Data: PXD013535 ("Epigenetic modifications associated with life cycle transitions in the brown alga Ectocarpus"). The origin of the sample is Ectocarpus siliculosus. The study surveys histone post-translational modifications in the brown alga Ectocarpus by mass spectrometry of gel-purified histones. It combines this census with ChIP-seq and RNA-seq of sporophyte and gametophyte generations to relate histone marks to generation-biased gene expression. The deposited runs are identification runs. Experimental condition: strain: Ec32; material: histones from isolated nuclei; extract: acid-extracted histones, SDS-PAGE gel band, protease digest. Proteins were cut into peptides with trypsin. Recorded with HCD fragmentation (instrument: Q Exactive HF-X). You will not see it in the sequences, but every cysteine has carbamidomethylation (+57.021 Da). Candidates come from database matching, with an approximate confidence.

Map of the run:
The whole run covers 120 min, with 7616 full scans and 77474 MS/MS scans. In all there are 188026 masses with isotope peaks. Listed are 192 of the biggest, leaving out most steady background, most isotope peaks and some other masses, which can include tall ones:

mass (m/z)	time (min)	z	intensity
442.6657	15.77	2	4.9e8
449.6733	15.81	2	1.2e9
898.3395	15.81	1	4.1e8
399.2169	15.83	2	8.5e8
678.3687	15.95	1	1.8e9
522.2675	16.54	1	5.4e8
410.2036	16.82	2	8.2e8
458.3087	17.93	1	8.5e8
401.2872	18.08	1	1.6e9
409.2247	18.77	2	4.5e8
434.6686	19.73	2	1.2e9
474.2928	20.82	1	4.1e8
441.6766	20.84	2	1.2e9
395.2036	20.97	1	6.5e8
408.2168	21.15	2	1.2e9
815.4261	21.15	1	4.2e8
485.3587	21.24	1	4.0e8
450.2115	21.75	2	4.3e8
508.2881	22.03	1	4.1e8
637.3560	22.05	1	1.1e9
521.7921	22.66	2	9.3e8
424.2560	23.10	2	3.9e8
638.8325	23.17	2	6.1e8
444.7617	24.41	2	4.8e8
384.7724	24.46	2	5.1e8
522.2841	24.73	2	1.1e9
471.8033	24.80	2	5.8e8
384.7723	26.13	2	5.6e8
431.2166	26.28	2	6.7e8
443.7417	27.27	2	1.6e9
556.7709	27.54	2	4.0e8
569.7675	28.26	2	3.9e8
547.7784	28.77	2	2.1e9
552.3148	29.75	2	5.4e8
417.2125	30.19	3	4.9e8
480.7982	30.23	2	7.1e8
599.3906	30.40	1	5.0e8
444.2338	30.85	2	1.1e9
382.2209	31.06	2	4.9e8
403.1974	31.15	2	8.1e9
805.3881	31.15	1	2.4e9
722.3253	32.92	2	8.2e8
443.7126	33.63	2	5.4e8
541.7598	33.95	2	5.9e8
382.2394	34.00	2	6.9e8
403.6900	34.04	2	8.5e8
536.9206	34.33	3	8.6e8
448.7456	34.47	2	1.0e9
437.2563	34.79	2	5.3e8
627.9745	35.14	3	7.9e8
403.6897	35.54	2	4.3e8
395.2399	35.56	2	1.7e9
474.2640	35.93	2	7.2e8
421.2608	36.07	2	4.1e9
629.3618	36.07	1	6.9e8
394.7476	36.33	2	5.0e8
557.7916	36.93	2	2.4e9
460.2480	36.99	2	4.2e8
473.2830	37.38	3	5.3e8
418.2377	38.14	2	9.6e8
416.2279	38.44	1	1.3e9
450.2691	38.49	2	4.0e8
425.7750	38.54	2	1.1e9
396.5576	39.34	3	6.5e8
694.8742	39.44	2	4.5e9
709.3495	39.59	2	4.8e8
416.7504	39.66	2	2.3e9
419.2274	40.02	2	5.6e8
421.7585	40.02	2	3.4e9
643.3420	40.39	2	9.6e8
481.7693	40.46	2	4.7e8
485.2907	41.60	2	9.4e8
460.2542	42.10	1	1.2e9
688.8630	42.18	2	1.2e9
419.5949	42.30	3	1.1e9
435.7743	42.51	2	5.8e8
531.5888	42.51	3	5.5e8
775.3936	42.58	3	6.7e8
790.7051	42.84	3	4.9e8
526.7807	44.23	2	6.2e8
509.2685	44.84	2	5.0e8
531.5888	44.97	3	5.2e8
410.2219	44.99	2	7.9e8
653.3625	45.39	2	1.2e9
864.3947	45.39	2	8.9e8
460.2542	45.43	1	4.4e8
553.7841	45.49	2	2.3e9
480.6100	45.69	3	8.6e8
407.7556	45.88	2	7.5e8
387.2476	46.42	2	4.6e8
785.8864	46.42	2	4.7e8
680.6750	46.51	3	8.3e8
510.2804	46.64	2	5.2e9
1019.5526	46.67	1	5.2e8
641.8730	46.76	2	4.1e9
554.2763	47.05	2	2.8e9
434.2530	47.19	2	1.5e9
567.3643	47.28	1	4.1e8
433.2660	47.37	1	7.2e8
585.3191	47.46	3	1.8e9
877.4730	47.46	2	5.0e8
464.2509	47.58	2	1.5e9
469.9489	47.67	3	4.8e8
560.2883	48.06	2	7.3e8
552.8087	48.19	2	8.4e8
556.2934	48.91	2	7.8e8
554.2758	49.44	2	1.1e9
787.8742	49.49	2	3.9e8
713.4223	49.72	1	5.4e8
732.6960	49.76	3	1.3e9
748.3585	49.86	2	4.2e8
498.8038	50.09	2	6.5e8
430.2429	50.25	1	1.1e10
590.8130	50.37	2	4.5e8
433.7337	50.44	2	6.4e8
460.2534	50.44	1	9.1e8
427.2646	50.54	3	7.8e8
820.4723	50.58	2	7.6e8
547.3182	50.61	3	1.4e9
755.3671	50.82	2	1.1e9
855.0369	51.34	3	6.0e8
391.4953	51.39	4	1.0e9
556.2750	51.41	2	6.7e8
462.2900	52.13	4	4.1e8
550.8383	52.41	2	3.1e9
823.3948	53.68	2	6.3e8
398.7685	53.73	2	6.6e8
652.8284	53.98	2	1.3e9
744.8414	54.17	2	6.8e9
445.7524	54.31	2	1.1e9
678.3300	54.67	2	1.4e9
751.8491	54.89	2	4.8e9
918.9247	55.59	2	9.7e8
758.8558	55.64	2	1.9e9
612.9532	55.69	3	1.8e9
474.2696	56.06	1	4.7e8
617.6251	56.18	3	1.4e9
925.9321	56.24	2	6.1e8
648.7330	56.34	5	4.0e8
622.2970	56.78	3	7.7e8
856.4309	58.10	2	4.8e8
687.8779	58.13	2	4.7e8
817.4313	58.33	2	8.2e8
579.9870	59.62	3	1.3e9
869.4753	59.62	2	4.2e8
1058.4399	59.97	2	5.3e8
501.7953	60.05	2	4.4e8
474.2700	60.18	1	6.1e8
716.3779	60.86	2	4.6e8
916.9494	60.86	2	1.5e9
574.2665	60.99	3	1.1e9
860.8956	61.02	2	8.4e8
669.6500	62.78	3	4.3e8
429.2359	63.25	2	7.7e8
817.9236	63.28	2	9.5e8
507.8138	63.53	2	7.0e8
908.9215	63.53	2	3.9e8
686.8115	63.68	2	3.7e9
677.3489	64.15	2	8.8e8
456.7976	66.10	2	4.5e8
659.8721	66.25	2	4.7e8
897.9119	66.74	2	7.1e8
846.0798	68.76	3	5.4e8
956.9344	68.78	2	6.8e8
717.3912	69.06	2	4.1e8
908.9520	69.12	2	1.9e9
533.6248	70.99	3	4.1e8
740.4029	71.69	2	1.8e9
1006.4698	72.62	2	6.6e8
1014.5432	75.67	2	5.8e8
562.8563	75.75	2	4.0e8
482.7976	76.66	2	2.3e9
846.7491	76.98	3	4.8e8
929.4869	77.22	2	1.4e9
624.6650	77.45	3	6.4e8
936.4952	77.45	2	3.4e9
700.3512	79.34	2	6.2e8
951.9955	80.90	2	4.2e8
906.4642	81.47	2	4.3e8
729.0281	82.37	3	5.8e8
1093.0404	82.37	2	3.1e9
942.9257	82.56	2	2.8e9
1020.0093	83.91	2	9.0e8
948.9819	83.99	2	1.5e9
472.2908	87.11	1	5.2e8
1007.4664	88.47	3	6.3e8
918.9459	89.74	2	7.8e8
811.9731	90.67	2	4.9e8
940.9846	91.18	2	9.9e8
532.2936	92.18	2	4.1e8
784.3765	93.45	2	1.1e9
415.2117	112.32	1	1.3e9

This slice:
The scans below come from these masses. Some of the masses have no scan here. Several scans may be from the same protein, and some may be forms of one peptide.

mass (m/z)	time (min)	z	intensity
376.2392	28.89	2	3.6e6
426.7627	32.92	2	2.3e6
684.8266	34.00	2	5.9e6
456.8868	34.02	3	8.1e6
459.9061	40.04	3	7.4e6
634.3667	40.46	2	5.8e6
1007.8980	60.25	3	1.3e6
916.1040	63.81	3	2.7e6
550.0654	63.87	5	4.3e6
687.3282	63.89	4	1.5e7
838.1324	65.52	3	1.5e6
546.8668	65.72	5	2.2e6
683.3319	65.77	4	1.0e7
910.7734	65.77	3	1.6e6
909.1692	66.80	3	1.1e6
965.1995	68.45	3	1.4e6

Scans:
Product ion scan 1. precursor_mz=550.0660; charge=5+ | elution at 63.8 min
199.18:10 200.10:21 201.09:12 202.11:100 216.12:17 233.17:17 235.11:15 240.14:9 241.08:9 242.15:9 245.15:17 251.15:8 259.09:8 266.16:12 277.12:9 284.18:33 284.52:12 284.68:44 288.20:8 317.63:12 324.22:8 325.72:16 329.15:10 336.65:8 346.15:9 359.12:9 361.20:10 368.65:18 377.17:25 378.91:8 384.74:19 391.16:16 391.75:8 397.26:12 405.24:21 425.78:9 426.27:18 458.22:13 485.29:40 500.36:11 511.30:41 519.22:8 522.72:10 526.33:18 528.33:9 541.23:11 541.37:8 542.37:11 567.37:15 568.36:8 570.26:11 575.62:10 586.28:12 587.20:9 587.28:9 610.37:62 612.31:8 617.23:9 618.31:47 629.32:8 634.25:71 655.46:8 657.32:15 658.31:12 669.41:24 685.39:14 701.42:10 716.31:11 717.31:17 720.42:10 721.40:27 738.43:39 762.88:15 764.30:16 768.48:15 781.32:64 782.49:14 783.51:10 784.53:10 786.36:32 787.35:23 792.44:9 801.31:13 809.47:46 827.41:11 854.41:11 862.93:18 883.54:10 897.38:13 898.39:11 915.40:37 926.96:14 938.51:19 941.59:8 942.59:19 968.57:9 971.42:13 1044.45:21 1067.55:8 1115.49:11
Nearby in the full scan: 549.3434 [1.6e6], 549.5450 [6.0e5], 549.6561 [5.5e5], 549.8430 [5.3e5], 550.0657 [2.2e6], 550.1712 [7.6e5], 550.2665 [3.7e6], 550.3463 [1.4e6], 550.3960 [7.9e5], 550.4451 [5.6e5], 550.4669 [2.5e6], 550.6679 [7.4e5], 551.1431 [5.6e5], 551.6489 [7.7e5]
Sequences that fit:
1) M(ox)KDQDFLGAAEKEAEEEAQVNLHK | 99%
From: Uncharacterized protein (Esi_0020_0173, D8LI03)
Interpreted peaks: b5 (634.25) | b6 (781.32) | y5 (610.37) | y17 3+ (618.31) | y7 (809.47) | y4 (511.30) | y6 (738.43) | y6-NH3 (721.40) | y7 2+ (405.24) | int. GAA (200.10) | y8 (938.51) | y15 2+ (862.93) | b6-NH3 (764.30) | b3 (391.16) | y13 2+ (762.88) | y17 2+ (926.96) | b5 2+ (317.63) | y3 (397.26) | y2-H2O (266.16) | b5-CH4SO (570.26) | y15-NH3 2+ (854.41) | y14 2+ (827.41) | y6-NH3 2+ (361.20) | y15 3+ (575.62) | int. EAQ (329.15) | int. LGA (242.15) | b5-NH3 (617.23) | y7-NH3 (792.44) | int. DQD (359.12) | y9 (1067.55) | b4 (519.22)

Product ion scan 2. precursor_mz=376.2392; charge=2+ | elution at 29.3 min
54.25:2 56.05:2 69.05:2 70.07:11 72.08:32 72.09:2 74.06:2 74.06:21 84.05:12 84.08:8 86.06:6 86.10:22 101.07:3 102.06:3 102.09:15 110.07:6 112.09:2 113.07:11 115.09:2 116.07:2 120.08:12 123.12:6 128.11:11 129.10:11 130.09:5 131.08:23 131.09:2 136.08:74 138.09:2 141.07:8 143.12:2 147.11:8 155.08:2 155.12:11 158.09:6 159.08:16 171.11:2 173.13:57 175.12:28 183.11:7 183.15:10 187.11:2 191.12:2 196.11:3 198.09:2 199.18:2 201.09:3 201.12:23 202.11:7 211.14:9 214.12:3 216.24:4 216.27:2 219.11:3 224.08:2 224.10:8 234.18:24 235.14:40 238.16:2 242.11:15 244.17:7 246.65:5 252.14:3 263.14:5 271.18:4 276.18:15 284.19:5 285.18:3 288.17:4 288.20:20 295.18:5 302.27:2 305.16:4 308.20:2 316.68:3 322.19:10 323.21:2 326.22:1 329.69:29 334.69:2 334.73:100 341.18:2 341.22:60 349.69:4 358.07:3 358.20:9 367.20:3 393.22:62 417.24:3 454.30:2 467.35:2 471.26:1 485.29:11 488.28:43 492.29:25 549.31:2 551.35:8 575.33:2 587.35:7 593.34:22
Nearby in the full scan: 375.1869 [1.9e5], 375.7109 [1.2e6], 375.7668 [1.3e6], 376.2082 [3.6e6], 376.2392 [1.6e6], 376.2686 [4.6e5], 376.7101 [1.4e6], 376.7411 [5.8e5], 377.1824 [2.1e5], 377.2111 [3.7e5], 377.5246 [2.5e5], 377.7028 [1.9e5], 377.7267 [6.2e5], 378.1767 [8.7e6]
Sequences that fit:
1) VTPLPPK | 95%
From: Uncharacterized protein (Esi_0020_0173, D8LI03)
Interpreted peaks: y3 (341.22) | a2 (173.13) | V immonium (72.08) | b2 (201.12) | L/I immonium (86.10) | T immonium (74.06) | y5 2+ (276.18) | y1-H2O (129.10) | P immonium (70.07) | y5 (551.35) | K-NH3 immonium (84.08) | y1 (147.11) | b6-H2O (587.35) | b2-H2O (183.11) | y2 (244.17) | y1-NH3 (130.09) | y3-H2O (323.21) | int. PLP (308.20) | y4 (454.30)

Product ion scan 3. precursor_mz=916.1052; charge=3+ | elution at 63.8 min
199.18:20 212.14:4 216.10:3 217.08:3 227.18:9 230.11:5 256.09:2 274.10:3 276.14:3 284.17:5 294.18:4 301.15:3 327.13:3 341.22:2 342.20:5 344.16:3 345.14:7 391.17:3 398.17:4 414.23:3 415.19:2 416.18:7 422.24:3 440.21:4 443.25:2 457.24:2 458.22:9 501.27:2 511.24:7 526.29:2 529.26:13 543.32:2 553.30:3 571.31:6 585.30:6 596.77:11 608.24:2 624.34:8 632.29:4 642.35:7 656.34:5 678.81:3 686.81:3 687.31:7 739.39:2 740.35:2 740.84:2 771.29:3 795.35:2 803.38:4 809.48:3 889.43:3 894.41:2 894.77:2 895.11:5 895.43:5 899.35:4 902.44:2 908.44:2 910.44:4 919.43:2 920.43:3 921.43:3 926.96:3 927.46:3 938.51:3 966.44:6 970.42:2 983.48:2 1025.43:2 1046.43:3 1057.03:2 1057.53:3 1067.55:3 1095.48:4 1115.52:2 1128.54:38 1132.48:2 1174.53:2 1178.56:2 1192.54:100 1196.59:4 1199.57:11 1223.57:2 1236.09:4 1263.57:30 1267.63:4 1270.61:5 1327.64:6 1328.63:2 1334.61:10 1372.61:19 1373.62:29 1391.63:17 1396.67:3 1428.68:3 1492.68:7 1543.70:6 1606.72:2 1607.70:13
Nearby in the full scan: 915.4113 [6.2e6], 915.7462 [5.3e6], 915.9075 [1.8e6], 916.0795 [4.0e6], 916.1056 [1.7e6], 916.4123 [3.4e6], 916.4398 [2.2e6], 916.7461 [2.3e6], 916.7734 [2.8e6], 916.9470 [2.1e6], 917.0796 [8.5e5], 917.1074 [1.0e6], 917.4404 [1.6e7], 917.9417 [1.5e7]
Same neutral mass as scan 1, at another charge and at about the same time. Recurring here: scan 1's b3, y8, y9 and y17 2+.
Sequences that fit:
1) M(ox)KDQDFLGAAEKEAEEEAQVNLHK | 90%
From: Uncharacterized protein (Esi_0020_0173, D8LI03)
Interpreted peaks: precursor-CH4SO 3+ M+1 (895.11) | y2 (284.17) | precursor-NH3 3+ (910.44) | y11 (1267.63) | y22 2+ (1236.09) | y10 (1196.59) | b2-CH4SO (212.14) | b2 (276.14) | y12 (1396.67) | y17 2+ M+1 (927.46) | y8 (938.51) | y9 (1067.55) | y19 2+ M+1 (1057.53) | y16-H2O 2+ (889.43) | b3 (391.17) | y17 2+ (926.96) | precursor-CH4SO 3+ (894.77) | b13 2+ M+1 (740.84) | b7 (894.41) | b22-NH3 2+ (1223.57) | b13 2+ (740.35) | y18 2+ (983.48) | y21 2+ (1178.56) | y19 2+ (1057.03)
Likely also present: LINTGAAPEYM(ox)AYQFK (2+), giving b2 (227.18) | y2 (294.18) | b3 (341.22) | y3 (422.24) | y4 (585.30) | y5 (656.34) | y6 (803.38) | y7 (966.44) | y8 (1095.48) | y9 (1192.54) | y10 (1263.57) | y11 (1334.61) | y12 (1391.63) | y13 (1492.68) | y14 (1606.72)

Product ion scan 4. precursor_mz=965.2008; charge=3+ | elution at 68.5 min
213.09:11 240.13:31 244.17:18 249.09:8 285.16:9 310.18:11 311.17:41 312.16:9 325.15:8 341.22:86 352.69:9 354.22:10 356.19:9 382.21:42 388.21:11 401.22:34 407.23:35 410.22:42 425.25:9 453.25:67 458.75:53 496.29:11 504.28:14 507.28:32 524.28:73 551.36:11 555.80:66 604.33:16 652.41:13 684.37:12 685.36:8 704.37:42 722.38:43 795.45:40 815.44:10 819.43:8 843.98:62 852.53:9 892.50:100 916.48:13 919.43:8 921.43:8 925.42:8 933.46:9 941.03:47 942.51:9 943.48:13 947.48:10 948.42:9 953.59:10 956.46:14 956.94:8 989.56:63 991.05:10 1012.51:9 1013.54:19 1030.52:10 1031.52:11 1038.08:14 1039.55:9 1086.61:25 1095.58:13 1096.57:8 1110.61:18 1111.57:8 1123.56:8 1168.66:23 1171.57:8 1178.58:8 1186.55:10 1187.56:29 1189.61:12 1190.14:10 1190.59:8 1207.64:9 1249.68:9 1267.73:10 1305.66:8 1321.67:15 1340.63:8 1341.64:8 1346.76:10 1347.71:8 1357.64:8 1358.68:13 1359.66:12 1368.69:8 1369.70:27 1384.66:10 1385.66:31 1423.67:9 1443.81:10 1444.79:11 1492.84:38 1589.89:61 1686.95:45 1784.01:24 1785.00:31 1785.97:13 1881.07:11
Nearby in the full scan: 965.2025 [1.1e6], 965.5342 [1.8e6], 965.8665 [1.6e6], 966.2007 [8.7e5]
Against scan 2, this peptide measures about 2142.12 Da heavier. Recurring here: that scan's y2, y3 and y5.
Sequences that fit:
1) PAAAAAAPTPPPPPPPPQVSQTTVTPLPPK | 99%
From: Uncharacterized protein (Esi_0020_0173, D8LI03)
Interpreted peaks: y17 2+ (892.50) | y3 (341.22) | b7 (524.28) | b6 (453.25) | y19 2+ (989.56) | y16 2+ (843.98) | y15 (1589.89) | y18 2+ (941.03) | y16 (1686.95) | b9 (722.38) | b9-H2O (704.37) | b5 (382.21) | b4 (311.17) | y15 2+ (795.45) | y14 (1492.84) | y17 M+1 (1785.00) | b3 (240.13) | y21 2+ (1086.61) | y17 (1784.01) | y11 (1168.66) | b12 (1013.54) | y2 (244.17) | y20 2+ (1038.08) | y6 (652.41) | b11 (916.48) | y18 (1881.07) | y5 (551.36) | y12 (1267.73) | a5 (354.22) | a6 (425.25) | b14 (1207.64) | int. AAAA (285.16) | b10 (819.43)

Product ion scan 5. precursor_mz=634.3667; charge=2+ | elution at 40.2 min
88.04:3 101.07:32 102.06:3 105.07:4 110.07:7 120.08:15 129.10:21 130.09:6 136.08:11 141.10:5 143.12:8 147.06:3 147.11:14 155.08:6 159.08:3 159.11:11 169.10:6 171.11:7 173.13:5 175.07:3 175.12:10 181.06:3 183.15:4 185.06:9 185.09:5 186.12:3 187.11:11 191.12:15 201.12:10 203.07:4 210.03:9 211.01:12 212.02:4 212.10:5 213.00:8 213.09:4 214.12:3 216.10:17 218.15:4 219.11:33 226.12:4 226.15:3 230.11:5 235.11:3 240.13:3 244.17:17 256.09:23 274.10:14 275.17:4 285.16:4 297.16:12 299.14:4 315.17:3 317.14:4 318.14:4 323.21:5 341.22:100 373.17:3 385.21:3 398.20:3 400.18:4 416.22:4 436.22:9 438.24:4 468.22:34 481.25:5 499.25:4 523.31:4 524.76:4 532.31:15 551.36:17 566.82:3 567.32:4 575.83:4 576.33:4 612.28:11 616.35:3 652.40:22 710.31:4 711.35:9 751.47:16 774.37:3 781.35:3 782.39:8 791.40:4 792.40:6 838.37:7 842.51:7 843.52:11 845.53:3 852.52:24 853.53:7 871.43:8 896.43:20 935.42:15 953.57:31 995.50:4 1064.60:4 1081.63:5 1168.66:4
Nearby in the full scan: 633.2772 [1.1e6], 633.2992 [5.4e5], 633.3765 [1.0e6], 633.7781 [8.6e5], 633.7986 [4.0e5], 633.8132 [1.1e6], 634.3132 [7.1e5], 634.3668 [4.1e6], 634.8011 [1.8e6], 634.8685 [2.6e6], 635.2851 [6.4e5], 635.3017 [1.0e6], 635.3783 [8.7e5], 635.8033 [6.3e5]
Compared with scan 2, the neutral mass is about 516.26 Da heavier. The peaks in common include that scan's y1, y2, y3 and y5.
Sequences that fit:
1) VSQTTVTPLPPK | 99%
From: Uncharacterized protein (Esi_0020_0173, D8LI03)
Interpreted peaks: y3 (341.22) | Q immonium (101.07) | y9 (953.57) | y8 (852.52) | y6 (652.40) | y1-H2O (129.10) | y5 (551.36) | y2 (244.17) | y7 (751.47) | y10-H2O 2+ (532.31) | y1 (147.11) | b3-H2O (297.16) | b2 (187.11) | a2 (159.11) | b2-H2O (169.10) | y1-NH3 (130.09) | y3-H2O (323.21) | y10 (1081.63) | y11-H2O 2+ M+1 (576.33) | int. SQT-H2O (299.14) | b4 (416.22) | y11 (1168.66) | y11-H2O 2+ (575.83) | int. SQT (317.14) | b5-H2O (499.25) | y10-NH3 (1064.60) | b3 (315.17) | b4-H2O (398.20) | y2-H2O (226.15)

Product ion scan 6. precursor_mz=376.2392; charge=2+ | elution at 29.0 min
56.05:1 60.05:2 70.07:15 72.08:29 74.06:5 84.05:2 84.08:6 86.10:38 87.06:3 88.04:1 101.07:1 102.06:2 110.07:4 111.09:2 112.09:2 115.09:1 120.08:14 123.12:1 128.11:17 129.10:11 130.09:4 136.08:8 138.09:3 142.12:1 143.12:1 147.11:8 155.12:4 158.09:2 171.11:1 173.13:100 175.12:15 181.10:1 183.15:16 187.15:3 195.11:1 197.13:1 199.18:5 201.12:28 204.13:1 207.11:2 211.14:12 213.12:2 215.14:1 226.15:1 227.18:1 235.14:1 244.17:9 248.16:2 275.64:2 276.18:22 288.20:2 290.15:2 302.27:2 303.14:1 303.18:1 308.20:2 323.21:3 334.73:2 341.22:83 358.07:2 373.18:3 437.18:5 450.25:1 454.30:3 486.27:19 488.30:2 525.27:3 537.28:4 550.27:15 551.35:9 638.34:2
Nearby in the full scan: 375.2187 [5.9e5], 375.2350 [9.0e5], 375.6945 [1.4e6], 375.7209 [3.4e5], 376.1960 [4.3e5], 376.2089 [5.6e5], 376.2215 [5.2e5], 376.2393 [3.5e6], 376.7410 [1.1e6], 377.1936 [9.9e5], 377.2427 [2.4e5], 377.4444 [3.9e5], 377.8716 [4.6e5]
Same precursor as scan 2 and at about the same time. Shared peaks include scan 2's b2, y1, y2, y3, y4, y5 and y5 2+.
Sequences that fit:
1) VTPLPPK | 98%
From: Uncharacterized protein (Esi_0020_0173, D8LI03)
Interpreted peaks: a2 (173.13) | y3 (341.22) | L/I immonium (86.10) | V immonium (72.08) | b2 (201.12) | y5 2+ (276.18) | int. PL-CO (183.15) | P immonium (70.07) | int. PL (211.14) | y1-H2O (129.10) | y5 (551.35) | y2 (244.17) | y1 (147.11) | K-NH3 immonium (84.08) | T immonium (74.06) | y1-NH3 (130.09) | y4 (454.30) | y3-H2O (323.21) | int. PLP (308.20) | y2-H2O (226.15) | int. PP (195.11)

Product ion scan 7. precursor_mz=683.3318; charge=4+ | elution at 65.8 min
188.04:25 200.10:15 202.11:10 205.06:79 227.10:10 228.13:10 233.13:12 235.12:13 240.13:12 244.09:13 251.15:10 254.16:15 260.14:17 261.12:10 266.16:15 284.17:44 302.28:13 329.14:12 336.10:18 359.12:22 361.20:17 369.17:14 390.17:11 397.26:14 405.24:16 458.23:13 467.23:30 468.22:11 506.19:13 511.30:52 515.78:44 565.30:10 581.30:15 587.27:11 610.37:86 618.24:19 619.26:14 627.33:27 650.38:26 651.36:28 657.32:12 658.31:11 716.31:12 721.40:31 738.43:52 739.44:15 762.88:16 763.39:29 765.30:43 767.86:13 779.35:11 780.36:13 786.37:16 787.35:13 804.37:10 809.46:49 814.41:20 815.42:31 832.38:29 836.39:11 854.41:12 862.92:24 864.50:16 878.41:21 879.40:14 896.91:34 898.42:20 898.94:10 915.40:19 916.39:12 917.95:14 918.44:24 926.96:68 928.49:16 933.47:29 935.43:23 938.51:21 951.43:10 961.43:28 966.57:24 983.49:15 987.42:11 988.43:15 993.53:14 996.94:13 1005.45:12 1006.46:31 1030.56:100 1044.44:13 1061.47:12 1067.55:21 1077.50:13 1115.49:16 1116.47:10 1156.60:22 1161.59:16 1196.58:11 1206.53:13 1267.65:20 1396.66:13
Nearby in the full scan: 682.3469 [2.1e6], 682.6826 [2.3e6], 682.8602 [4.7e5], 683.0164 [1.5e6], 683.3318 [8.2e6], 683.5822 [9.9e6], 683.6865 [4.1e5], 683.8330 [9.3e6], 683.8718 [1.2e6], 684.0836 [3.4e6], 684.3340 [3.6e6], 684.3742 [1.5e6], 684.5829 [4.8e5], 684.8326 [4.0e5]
Compared with scan 1, this peptide measures about 16.00 Da lighter. The peaks in common include scan 1's y6, y7, y7 2+, y8, y9, y13 2+, y15 2+ and y17 2+.
Sequences that fit:
1) MKDQDFLGAAEKEAEEEAQVNLHK | 99%
From: Uncharacterized protein (Esi_0020_0173, D8LI03)
Interpreted peaks: y5 (610.37) | y17 2+ (926.96) | y6 (738.43) | y4 (511.30) | y7 (809.46) | y2 (284.17) | b16 2+ (896.91) | y6-NH3 (721.40) | b9 (1006.46) | b15 2+ (832.38) | y13 2+ M+1 (763.39) | b17 2+ (961.43) | y17-NH3 2+ (918.44) | y15 2+ (862.92) | b8 (935.43) | int. DQD (359.12) | b7 (878.41) | y8 (938.51) | y9 (1067.55) | y11 (1267.65) | b2 (260.14) | y6-NH3 2+ (361.20) | y7 2+ (405.24) | y13 2+ (762.88) | y2-H2O (266.16) | int. AQ (200.10) | y18 2+ (983.49) | b18-NH3 2+ (988.43) | y17-H2O 2+ (917.95) | y3 (397.26) | int. DQ (244.09) | int. DQDF (506.19) | b18 2+ (996.94) | y12 (1396.66) | int. AEKE (458.23) | b14 2+ (767.86) | b10 (1077.50) | b11 (1206.53) | y15-NH3 2+ (854.41) | int. EAQ (329.14) | y10 (1196.58) | b8 2+ (468.22) | int. QV (228.13) | int. LH (251.15)

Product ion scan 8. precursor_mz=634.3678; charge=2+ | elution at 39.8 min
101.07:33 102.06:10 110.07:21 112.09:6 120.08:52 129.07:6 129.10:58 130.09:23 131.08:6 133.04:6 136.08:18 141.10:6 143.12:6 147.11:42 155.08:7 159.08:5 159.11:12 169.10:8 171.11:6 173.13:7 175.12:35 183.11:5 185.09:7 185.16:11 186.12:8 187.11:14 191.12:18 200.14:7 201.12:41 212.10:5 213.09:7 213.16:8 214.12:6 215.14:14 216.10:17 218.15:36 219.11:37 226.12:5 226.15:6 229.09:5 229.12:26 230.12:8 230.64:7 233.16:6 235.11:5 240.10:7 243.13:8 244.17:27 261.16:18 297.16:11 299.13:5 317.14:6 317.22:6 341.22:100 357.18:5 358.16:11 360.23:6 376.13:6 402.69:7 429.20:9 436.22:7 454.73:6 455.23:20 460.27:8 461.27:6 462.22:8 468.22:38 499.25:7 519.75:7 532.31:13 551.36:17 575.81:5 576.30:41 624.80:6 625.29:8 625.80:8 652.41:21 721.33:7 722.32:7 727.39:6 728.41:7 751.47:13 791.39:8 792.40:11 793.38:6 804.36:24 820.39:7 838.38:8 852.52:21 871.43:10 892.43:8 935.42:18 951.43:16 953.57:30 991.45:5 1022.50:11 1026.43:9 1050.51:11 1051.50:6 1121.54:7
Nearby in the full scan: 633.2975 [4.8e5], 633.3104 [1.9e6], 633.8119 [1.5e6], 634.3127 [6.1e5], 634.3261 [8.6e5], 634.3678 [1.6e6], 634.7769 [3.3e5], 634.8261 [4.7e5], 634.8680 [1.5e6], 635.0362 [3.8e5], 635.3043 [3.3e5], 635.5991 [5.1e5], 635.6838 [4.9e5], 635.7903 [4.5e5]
The same precursor as scan 5 and at about the same time. Recurring here: scan 5's y1, y2, y3, y5, y6, y7, y8 and y9.
Sequences that fit:
1) VSQTTVTPLPPK | 99%
From: Uncharacterized protein (Esi_0020_0173, D8LI03)
Interpreted peaks: y3 (341.22) | y1-H2O (129.10) | y1 (147.11) | Q immonium (101.07) | y9 (953.57) | y2 (244.17) | y1-NH3 (130.09) | y6 (652.41) | y8 (852.52) | y5 (551.36) | b2 (187.11) | y7 (751.47) | y10-H2O 2+ (532.31) | a2 (159.11) | b3-H2O (297.16) | b2-H2O (169.10) | b5-H2O (499.25) | y2-H2O (226.15) | int. SQT (317.14) | int. SQT-H2O (299.13)

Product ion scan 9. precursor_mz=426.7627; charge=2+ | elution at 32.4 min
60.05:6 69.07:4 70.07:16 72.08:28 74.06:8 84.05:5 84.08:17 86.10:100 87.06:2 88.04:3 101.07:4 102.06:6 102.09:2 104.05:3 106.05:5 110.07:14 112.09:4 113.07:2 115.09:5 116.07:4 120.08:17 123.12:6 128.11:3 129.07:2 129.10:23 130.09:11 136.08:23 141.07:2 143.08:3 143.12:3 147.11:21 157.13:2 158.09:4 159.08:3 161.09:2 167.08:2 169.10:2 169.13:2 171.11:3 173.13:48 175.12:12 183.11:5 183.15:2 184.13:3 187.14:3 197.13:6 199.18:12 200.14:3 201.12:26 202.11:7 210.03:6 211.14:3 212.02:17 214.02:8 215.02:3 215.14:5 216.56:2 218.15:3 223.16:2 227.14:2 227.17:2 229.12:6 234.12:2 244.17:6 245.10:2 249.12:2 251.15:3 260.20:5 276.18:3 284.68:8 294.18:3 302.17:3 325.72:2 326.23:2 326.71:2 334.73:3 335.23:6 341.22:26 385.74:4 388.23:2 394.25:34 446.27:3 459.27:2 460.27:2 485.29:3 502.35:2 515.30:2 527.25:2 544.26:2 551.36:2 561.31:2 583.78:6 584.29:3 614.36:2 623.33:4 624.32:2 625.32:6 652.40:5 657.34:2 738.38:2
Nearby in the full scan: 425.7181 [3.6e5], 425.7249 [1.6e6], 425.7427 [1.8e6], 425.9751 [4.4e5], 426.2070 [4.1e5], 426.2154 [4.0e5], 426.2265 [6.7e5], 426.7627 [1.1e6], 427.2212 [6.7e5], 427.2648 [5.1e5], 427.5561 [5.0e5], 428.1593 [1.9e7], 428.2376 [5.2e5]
Against scan 2, this peptide measures about 101.05 Da heavier. Shared peaks include scan 2's y1, y2, y3, y5 and y5 2+. Moved by the same mass: that scan's b2 to 302.17 (b3 here).
Sequences that fit:
1) TVTPLPPK | 95%
From: Uncharacterized protein (Esi_0020_0173, D8LI03)
Interpreted peaks: L/I immonium (86.10) | a2 (173.13) | V immonium (72.08) | y3 (341.22) | b2 (201.12) | y1-H2O (129.10) | y1 (147.11) | K-NH3 immonium (84.08) | P immonium (70.07) | y1-NH3 (130.09) | a1 (74.06) | y2 (244.17) | b2-H2O (183.11) | y6 (652.40) | y5 2+ (276.18) | b3 (302.17) | int. PL (211.14) | y5 (551.36) | y6 2+ (326.71) | int. PL-CO (183.15) | y2-NH3 (227.14)

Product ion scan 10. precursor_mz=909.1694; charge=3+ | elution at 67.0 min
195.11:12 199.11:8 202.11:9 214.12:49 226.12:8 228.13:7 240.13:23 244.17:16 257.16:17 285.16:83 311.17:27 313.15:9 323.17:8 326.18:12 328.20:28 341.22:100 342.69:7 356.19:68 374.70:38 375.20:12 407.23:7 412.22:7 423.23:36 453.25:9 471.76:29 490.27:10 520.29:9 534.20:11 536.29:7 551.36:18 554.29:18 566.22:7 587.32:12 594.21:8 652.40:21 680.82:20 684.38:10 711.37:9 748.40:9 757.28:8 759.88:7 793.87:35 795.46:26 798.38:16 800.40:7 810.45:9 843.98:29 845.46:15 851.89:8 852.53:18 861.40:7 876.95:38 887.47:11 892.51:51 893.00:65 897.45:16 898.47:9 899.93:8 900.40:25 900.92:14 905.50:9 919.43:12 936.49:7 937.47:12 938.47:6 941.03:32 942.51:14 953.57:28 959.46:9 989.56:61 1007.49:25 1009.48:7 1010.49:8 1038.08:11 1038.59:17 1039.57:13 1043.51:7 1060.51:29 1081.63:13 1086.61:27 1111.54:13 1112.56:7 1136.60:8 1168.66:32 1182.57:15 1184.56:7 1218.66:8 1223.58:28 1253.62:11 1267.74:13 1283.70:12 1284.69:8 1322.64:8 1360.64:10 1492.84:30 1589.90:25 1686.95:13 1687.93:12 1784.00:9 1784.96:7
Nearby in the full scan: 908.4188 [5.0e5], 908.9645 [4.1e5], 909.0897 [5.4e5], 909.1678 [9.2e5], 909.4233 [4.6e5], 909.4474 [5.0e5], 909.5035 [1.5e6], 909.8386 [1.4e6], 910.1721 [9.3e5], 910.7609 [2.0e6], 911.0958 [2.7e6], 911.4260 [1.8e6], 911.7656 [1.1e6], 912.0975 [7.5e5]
Relative to scan 4, the neutral mass is about 168.09 Da lighter. The peaks in common include scan 4's y16, y16 2+, y17, y17 2+, y18 2+, y19 2+, y20 2+ and y21 2+. Moved by the same mass: scan 4's b5 to 214.12 (b3 here), b6 to 285.16 (b4 here), b7 to 356.19 (b5 here), b9 to 554.29 (b7 here), b11 to 748.40 (b9 here).
Sequences that fit:
1) AAAAAPTPPPPPPPPQVSQTTVTPLPPK | 99%
From: Uncharacterized protein (Esi_0020_0173, D8LI03)
Interpreted peaks: y3 (341.22) | b4 (285.16) | b5 (356.19) | y19 2+ (989.56) | y17 2+ (892.51) | b3 (214.12) | y18 2+ (941.03) | y11 (1168.66) | y14 (1492.84) | y16 2+ (843.98) | a5 (328.20) | y9 (953.57) | y21 2+ (1086.61) | int. AAAP (311.17) | y15 2+ (795.46) | y15 (1589.90) | int. AAP (240.13) | y6 (652.40) | y5 (551.36) | b7 (554.29) | a4 (257.16) | y2 (244.17) | b10 (845.46) | b11 (942.51) | y16 (1686.95) | y10 (1081.63) | y12 (1267.74) | b12 (1039.57) | y26-NH3 2+ (1283.70) | int. PTPPPP (587.32) | int. PP (195.11) | y20 2+ (1038.08) | int. PTPPP (490.27) | b9 (748.40) | b6 (453.25) | y17 (1784.00) | int. PT (199.11) | int. PPQ (323.17) | int. PQ (226.12) | b7-H2O (536.29) | int. PQVS (412.22) | int. QV (228.13)

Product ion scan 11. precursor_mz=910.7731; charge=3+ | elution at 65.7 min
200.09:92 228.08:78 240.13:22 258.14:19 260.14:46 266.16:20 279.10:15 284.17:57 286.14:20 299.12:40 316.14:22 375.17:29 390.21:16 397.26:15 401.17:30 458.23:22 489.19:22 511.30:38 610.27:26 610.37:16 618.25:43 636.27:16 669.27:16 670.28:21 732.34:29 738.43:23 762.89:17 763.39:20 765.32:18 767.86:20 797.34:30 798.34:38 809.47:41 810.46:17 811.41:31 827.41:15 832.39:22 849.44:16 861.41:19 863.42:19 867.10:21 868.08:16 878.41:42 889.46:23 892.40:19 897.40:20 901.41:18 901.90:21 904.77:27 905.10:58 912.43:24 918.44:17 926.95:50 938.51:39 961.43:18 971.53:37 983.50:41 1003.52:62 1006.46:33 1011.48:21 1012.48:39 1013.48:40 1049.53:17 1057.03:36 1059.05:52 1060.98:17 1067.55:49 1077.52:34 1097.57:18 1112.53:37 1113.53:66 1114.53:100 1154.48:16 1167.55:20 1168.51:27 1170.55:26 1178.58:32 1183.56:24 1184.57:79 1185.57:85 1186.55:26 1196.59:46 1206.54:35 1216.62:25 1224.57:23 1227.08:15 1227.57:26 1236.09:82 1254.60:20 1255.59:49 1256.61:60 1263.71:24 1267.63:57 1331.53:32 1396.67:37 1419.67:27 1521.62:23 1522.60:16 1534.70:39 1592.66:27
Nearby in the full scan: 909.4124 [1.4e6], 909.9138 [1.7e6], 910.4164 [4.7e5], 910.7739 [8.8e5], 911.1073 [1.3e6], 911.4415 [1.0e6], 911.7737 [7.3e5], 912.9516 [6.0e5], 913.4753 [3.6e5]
The same neutral mass as scan 7, at another charge and at about the same time. Recurring here: that scan's y8, y9, y10, y11, y12, y13 2+, y17 2+ and y18 2+.
Sequences that fit:
1) MKDQDFLGAAEKEAEEEAQVNLHK | 99%
From: Uncharacterized protein (Esi_0020_0173, D8LI03)
Interpreted peaks: y20 2+ (1114.53) | y22 2+ (1236.09) | precursor-NH3 3+ (905.10) | y11 (1267.63) | y2 (284.17) | y17 2+ (926.95) | y9 (1067.55) | y10 (1196.59) | b2 (260.14) | b5 (618.25) | b7 (878.41) | y18 2+ (983.50) | y7 (809.47) | y8 (938.51) | b14 (1534.70) | y4 (511.30) | y12 (1396.67) | y19 2+ (1057.03) | b11 (1206.54) | b10 (1077.52) | b9 (1006.46) | y21 2+ (1178.58) | b3 (375.17) | b13 2+ (732.34) | precursor-H2O 3+ (904.77) | y22-NH3 2+ (1227.57) | y6 (738.43) | int. EK-H2O (240.13) | int. AEKE (458.23) | b15 2+ (832.39) | y23 3+ (867.10) | b21 2+ (1167.55) | y13 2+ M+1 (763.39) | b14 2+ (767.86) | y2-H2O (266.16) | int. EK (258.14) | b17 2+ (961.43) | b6 (765.32) | y9-H2O (1049.53) | y17-NH3 2+ (918.44) | b19 2+ (1060.98) | y13 2+ (762.89) | y5 (610.37) | y3 (397.26) | y22-H2O 2+ (1227.08) | y14 2+ (827.41)

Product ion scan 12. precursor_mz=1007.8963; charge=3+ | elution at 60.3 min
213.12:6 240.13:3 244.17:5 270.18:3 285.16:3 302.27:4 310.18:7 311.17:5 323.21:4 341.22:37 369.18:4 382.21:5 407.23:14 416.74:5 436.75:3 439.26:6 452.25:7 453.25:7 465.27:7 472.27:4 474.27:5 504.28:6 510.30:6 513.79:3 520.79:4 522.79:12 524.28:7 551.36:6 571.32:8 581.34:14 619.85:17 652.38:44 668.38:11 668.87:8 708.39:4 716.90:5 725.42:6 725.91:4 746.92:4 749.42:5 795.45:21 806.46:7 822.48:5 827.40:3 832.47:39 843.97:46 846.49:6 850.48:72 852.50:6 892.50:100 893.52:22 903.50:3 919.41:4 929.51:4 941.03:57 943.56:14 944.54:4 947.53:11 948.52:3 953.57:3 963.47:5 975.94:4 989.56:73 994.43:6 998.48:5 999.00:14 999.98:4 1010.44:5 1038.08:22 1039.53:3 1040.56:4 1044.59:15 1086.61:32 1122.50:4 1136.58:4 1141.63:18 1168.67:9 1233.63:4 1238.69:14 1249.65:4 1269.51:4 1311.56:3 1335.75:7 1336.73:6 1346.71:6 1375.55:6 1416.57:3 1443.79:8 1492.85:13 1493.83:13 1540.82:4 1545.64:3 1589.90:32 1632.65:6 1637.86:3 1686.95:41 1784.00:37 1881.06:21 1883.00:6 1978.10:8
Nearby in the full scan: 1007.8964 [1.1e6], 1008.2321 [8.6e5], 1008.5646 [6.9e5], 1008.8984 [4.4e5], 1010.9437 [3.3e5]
Relative to scan 4, the neutral mass is about 128.09 Da heavier. Recurring here: scan 4's y16 2+, y17, y17 2+, y18, y18 2+, y19 2+, y20 2+ and y21 2+. Moved by the same mass: scan 4's b4 to 439.26 (b5 here), b5 to 510.30 (b6 here), b6 to 581.34 (b7 here), b7 to 652.38 (b8 here), b9 to 850.48 (b10 here).
Sequences that fit:
1) KPAAAAAAPTPPPPPPPPQVSQTTVTPLPPK | 95%
From: Uncharacterized protein (Esi_0020_0173, D8LI03)
Interpreted peaks: y17 2+ (892.50) | y19 2+ (989.56) | b10 (850.48) | y18 2+ (941.03) | y16 2+ (843.97) | b8 (652.38) | y16 (1686.95) | b10-H2O (832.47) | y3 (341.22) | y17 (1784.00) | y21 2+ (1086.61) | y15 (1589.90) | y20 2+ (1038.08) | y15 2+ (795.45) | y18 (1881.06) | b13 (1141.63) | b14 2+ (619.85) | b12 (1044.59) | b7 (581.34) | b14 (1238.69) | y14 (1492.85) | b12 2+ (522.79) | b11 (947.53) | b15 2+ (668.38) | y11 (1168.67) | b13 2+ (571.32) | y19 (1978.10) | b15 (1335.75) | int. PAAAAA (453.25) | b11-H2O 2+ (465.27) | y5 (551.36) | b6 (510.30) | b5 (439.26) | b10-H2O 2+ (416.74) | int. PAAA (311.17) | b11 2+ (474.27) | y2 (244.17) | b16 2+ (716.90) | int. PAAAA (382.21) | b9 (749.42) | b11-H2O (929.51) | y3-H2O (323.21) | b16-NH3 2+ (708.39) | y14 2+ (746.92) | int. PAA (240.13) | b12-H2O 2+ (513.79) | int. AAAA (285.16) | y9 (953.57)

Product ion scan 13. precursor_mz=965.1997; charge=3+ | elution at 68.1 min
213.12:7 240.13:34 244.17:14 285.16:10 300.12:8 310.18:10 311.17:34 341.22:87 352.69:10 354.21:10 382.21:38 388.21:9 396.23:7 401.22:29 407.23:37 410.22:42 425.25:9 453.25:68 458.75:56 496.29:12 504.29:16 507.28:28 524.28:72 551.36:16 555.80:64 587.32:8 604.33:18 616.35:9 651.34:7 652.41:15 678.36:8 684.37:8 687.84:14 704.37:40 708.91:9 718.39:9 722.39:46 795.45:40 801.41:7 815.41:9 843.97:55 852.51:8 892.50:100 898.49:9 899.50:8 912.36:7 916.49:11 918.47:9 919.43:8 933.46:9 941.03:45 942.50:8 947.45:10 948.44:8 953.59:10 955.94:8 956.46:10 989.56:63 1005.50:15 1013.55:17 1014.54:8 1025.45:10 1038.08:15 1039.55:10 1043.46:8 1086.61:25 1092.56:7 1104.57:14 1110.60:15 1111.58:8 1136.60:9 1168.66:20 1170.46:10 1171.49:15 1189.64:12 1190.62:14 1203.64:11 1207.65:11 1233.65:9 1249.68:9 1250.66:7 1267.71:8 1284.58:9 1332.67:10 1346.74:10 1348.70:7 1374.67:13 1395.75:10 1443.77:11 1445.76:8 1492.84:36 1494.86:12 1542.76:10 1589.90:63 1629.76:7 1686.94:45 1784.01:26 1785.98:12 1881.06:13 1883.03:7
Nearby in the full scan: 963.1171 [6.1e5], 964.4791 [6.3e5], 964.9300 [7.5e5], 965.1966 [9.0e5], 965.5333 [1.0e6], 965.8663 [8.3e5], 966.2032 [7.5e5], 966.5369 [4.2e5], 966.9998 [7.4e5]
The same precursor as scan 4 and at about the same time. Shared peaks include that scan's y16 2+, y17, y17 2+, y18, y18 2+, y19 2+, y20 2+ and y21 2+.
Sequences that fit:
1) PAAAAAAPTPPPPPPPPQVSQTTVTPLPPK | 99%
From: Uncharacterized protein (Esi_0020_0173, D8LI03)
Interpreted peaks: y17 2+ (892.50) | y3 (341.22) | b7 (524.28) | b6 (453.25) | y19 2+ (989.56) | y15 (1589.90) | y16 2+ (843.97) | b9 (722.39) | y18 2+ (941.03) | y16 (1686.94) | y15 2+ (795.45) | b9-H2O (704.37) | b5 (382.21) | y14 (1492.84) | b3 (240.13) | b4 (311.17) | y17 (1784.01) | y21 2+ (1086.61) | y11 (1168.66) | b12 (1013.55) | y5 (551.36) | y20 2+ (1038.08) | b13 (1110.60) | y6 (652.41) | y2 (244.17) | y18 (1881.06) | a7 (496.29) | b14-H2O (1189.64) | b14 (1207.65) | b11 (916.49) | int. AAAA (285.16) | a5 (354.21) | a6 (425.25) | int. PPPPQV (616.35) | b11-H2O (898.49) | y8 (852.51) | int. PTPPPP (587.32)

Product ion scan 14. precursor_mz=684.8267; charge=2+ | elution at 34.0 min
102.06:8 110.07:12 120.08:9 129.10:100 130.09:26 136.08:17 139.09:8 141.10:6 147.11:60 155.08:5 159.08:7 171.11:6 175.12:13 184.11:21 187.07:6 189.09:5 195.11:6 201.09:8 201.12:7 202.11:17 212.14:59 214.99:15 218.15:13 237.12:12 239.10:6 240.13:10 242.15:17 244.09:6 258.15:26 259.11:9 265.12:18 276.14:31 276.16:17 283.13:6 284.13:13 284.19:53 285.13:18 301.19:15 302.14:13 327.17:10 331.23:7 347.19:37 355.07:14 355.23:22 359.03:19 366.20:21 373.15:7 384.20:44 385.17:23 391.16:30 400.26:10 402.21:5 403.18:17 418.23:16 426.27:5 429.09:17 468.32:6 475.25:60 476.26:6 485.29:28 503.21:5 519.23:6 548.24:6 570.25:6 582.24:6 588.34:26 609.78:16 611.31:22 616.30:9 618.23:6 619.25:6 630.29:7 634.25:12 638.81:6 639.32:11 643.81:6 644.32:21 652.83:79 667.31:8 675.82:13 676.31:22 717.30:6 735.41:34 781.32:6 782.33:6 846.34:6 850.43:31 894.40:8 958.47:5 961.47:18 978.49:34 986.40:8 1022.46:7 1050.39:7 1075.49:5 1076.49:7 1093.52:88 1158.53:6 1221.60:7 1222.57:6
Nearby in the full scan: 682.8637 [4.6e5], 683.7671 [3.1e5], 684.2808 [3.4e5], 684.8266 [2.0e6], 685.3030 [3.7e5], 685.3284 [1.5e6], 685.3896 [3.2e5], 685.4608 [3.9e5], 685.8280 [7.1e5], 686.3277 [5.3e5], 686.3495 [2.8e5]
Relative to scan 1, the neutral mass is about 1377.65 Da lighter. The peaks in common include scan 1's b3, b4, b5 and b6.
Sequences that fit:
1) M(ox)KDQDFLGAAEK | 99%
From: Uncharacterized protein (Esi_0020_0173, D8LI03)
Interpreted peaks: y1-H2O (129.10) | precursor-CH4SO 2+ (652.83) | y1 (147.11) | y5 (475.25) | b2-CH4SO (212.14) | y3 (347.19) | y9 (978.49) | y7 (735.41) | y8 (850.43) | b2 (276.14) | b3 (391.16) | y2-H2O (258.15) | y6 (588.34) | y1-NH3 (130.09) | y11 2+ (611.31) | precursor-NH3 2+ (676.31) | y9-NH3 (961.47) | int. LGA (242.15) | y2 (276.16) | y4 (418.23) | precursor-H2O 2+ (675.82) | b5 (634.25) | b3-CH4SO (327.17) | F immonium (120.08) | b2-NH3 (259.11) | E immonium (102.06) | b7 (894.40) | b3-H2O (373.15) | b10-H2O M+1 (1076.49) | b9 (1022.46) | b5-CH4SO (570.25) | b4 (519.23) | b6 (781.32) | b10-H2O (1075.49) | b9-CH4SO (958.47)

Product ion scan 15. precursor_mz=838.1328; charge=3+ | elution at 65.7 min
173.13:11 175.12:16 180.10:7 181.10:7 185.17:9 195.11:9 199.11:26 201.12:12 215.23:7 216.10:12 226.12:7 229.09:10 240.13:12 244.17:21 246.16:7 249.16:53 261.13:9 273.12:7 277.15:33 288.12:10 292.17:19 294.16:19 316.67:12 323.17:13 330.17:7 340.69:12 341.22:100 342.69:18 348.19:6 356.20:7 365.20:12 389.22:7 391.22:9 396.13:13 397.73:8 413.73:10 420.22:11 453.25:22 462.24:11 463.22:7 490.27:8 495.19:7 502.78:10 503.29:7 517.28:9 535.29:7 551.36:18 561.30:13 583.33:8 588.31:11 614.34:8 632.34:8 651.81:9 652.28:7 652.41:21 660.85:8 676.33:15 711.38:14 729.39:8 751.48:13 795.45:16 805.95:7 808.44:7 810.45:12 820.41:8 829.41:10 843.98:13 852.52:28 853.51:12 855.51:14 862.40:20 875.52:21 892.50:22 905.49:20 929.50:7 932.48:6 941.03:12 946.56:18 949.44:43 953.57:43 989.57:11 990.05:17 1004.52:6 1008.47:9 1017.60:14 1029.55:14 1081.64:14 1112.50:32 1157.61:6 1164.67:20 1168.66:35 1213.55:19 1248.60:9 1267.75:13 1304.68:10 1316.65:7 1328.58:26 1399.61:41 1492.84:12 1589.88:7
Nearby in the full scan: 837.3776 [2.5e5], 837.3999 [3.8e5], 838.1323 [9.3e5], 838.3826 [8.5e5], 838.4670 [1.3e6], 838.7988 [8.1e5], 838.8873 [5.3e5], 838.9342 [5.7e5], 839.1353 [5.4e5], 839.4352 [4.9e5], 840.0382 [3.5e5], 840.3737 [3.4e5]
Relative to scan 10, the neutral mass is about 213.11 Da lighter. Shared peaks include that scan's y11, y14, y15, y15 2+, y16 2+, y17 2+, y18 2+ and y19 2+. Shifted by that mass: that scan's b6 to 240.13 (b3 here), b9 to 535.29 (b6 here), b10 to 632.34 (b7 here), b11 to 729.39 (b8 here).
Sequences that fit:
1) AAPTPPPPPPPPQVSQTTVTPLPPK | 99%
From: Uncharacterized protein (Esi_0020_0173, D8LI03)
Interpreted peaks: y3 (341.22) | y9 (953.57) | y11 (1168.66) | y8 (852.52) | y17 2+ (892.50) | y2 (244.17) | b10-H2O (905.49) | int. PPP (292.17) | y5 (551.36) | y15 2+ (795.45) | b8-H2O (711.38) | y10 (1081.64) | b4-H2O (323.17) | y16 2+ (843.98) | y7 (751.48) | y14 (1492.84) | b3 (240.13) | y18 2+ (941.03) | y19 2+ (989.57) | b5-H2O (420.22) | b6-H2O (517.28) | b7 (632.34) | int. PTPPP (490.27) | b8 (729.39) | int. PPPP (389.22) | y15 (1589.88) | b6 (535.29) | b9-H2O (808.44)

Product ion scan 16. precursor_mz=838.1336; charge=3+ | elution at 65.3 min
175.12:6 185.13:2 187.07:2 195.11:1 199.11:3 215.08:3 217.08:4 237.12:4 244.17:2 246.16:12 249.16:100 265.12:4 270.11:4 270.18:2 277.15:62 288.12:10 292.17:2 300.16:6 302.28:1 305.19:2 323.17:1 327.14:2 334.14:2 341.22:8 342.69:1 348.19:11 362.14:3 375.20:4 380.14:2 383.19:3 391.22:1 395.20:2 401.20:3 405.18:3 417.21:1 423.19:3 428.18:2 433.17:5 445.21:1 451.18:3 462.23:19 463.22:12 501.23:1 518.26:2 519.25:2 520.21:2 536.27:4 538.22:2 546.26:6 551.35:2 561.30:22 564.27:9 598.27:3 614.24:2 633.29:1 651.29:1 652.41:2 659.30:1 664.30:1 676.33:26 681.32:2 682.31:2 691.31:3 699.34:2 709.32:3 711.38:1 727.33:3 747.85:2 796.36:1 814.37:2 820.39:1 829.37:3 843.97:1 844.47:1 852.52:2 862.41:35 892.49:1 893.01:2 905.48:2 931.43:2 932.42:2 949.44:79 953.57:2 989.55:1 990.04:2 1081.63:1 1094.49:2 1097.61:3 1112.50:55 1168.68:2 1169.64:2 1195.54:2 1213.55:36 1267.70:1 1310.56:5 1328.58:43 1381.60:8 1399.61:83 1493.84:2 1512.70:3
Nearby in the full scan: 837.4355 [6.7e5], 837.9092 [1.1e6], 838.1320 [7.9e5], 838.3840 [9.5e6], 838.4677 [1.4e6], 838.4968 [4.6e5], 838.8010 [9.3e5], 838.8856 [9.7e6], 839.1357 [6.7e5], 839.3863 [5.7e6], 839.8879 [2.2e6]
The same precursor as scan 15 and at about the same time. Shared peaks include scan 15's y5, y8, y9, y10, y11, y16 2+, y17 2+ and y19 2+.
Sequences that fit:
1) AAPTPPPPPPPPQVSQTTVTPLPPK | 75%
2) none of these | 25%
From: Uncharacterized protein (Esi_0020_0173, D8LI03), if the peptide is right
Interpreted peaks: y3 (341.22) | y9 (953.57) | y11 (1168.68) | y8 (852.52) | y5 (551.35) | y6 (652.41) | b10-H2O (905.48) | y2 (244.17) | y10 (1081.63) | y17 2+ (892.49) | y16 2+ M+1 (844.47) | b4-H2O (323.17) | b8-H2O (711.38) | y19 2+ (989.55) | y16 2+ (843.97) | y12 (1267.70)

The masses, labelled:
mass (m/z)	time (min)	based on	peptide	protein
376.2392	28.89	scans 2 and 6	VTPLPPK	Uncharacterized protein (D8LI03)
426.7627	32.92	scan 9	TVTPLPPK	Uncharacterized protein (D8LI03)
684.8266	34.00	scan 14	M(ox)KDQDFLGAAEK	Uncharacterized protein (D8LI03)
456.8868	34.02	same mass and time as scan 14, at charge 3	M(ox)KDQDFLGAAEK	Uncharacterized protein (D8LI03)
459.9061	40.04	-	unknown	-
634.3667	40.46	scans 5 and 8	VSQTTVTPLPPK	Uncharacterized protein (D8LI03)
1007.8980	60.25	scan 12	KPAAAAAAPTPPPPPPPPQVSQTTVTPLPPK	Uncharacterized protein (D8LI03)
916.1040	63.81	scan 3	M(ox)KDQDFLGAAEKEAEEEAQVNLHK	Uncharacterized protein (D8LI03)
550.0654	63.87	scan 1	M(ox)KDQDFLGAAEKEAEEEAQVNLHK	Uncharacterized protein (D8LI03)
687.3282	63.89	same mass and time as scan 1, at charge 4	M(ox)KDQDFLGAAEKEAEEEAQVNLHK	Uncharacterized protein (D8LI03)
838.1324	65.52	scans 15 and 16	AAPTPPPPPPPPQVSQTTVTPLPPK	Uncharacterized protein (D8LI03)
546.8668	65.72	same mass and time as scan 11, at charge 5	MKDQDFLGAAEKEAEEEAQVNLHK	Uncharacterized protein (D8LI03)
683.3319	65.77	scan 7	MKDQDFLGAAEKEAEEEAQVNLHK	Uncharacterized protein (D8LI03)
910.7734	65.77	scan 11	MKDQDFLGAAEKEAEEEAQVNLHK	Uncharacterized protein (D8LI03)
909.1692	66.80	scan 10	AAAAAPTPPPPPPPPQVSQTTVTPLPPK	Uncharacterized protein (D8LI03)
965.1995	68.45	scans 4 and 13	PAAAAAAPTPPPPPPPPQVSQTTVTPLPPK	Uncharacterized protein (D8LI03)

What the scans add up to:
- Scans 1, 2, 3, 4, 5, 6, 7, 8, 9, 10, 11, 12, 13, 14 and 15: 9 peptides of Uncharacterized protein (Esi_0020_0173, D8LI03). These scans cover residues 50-80 and 108-131 of its 230 residues. Scan 16 may belong here too.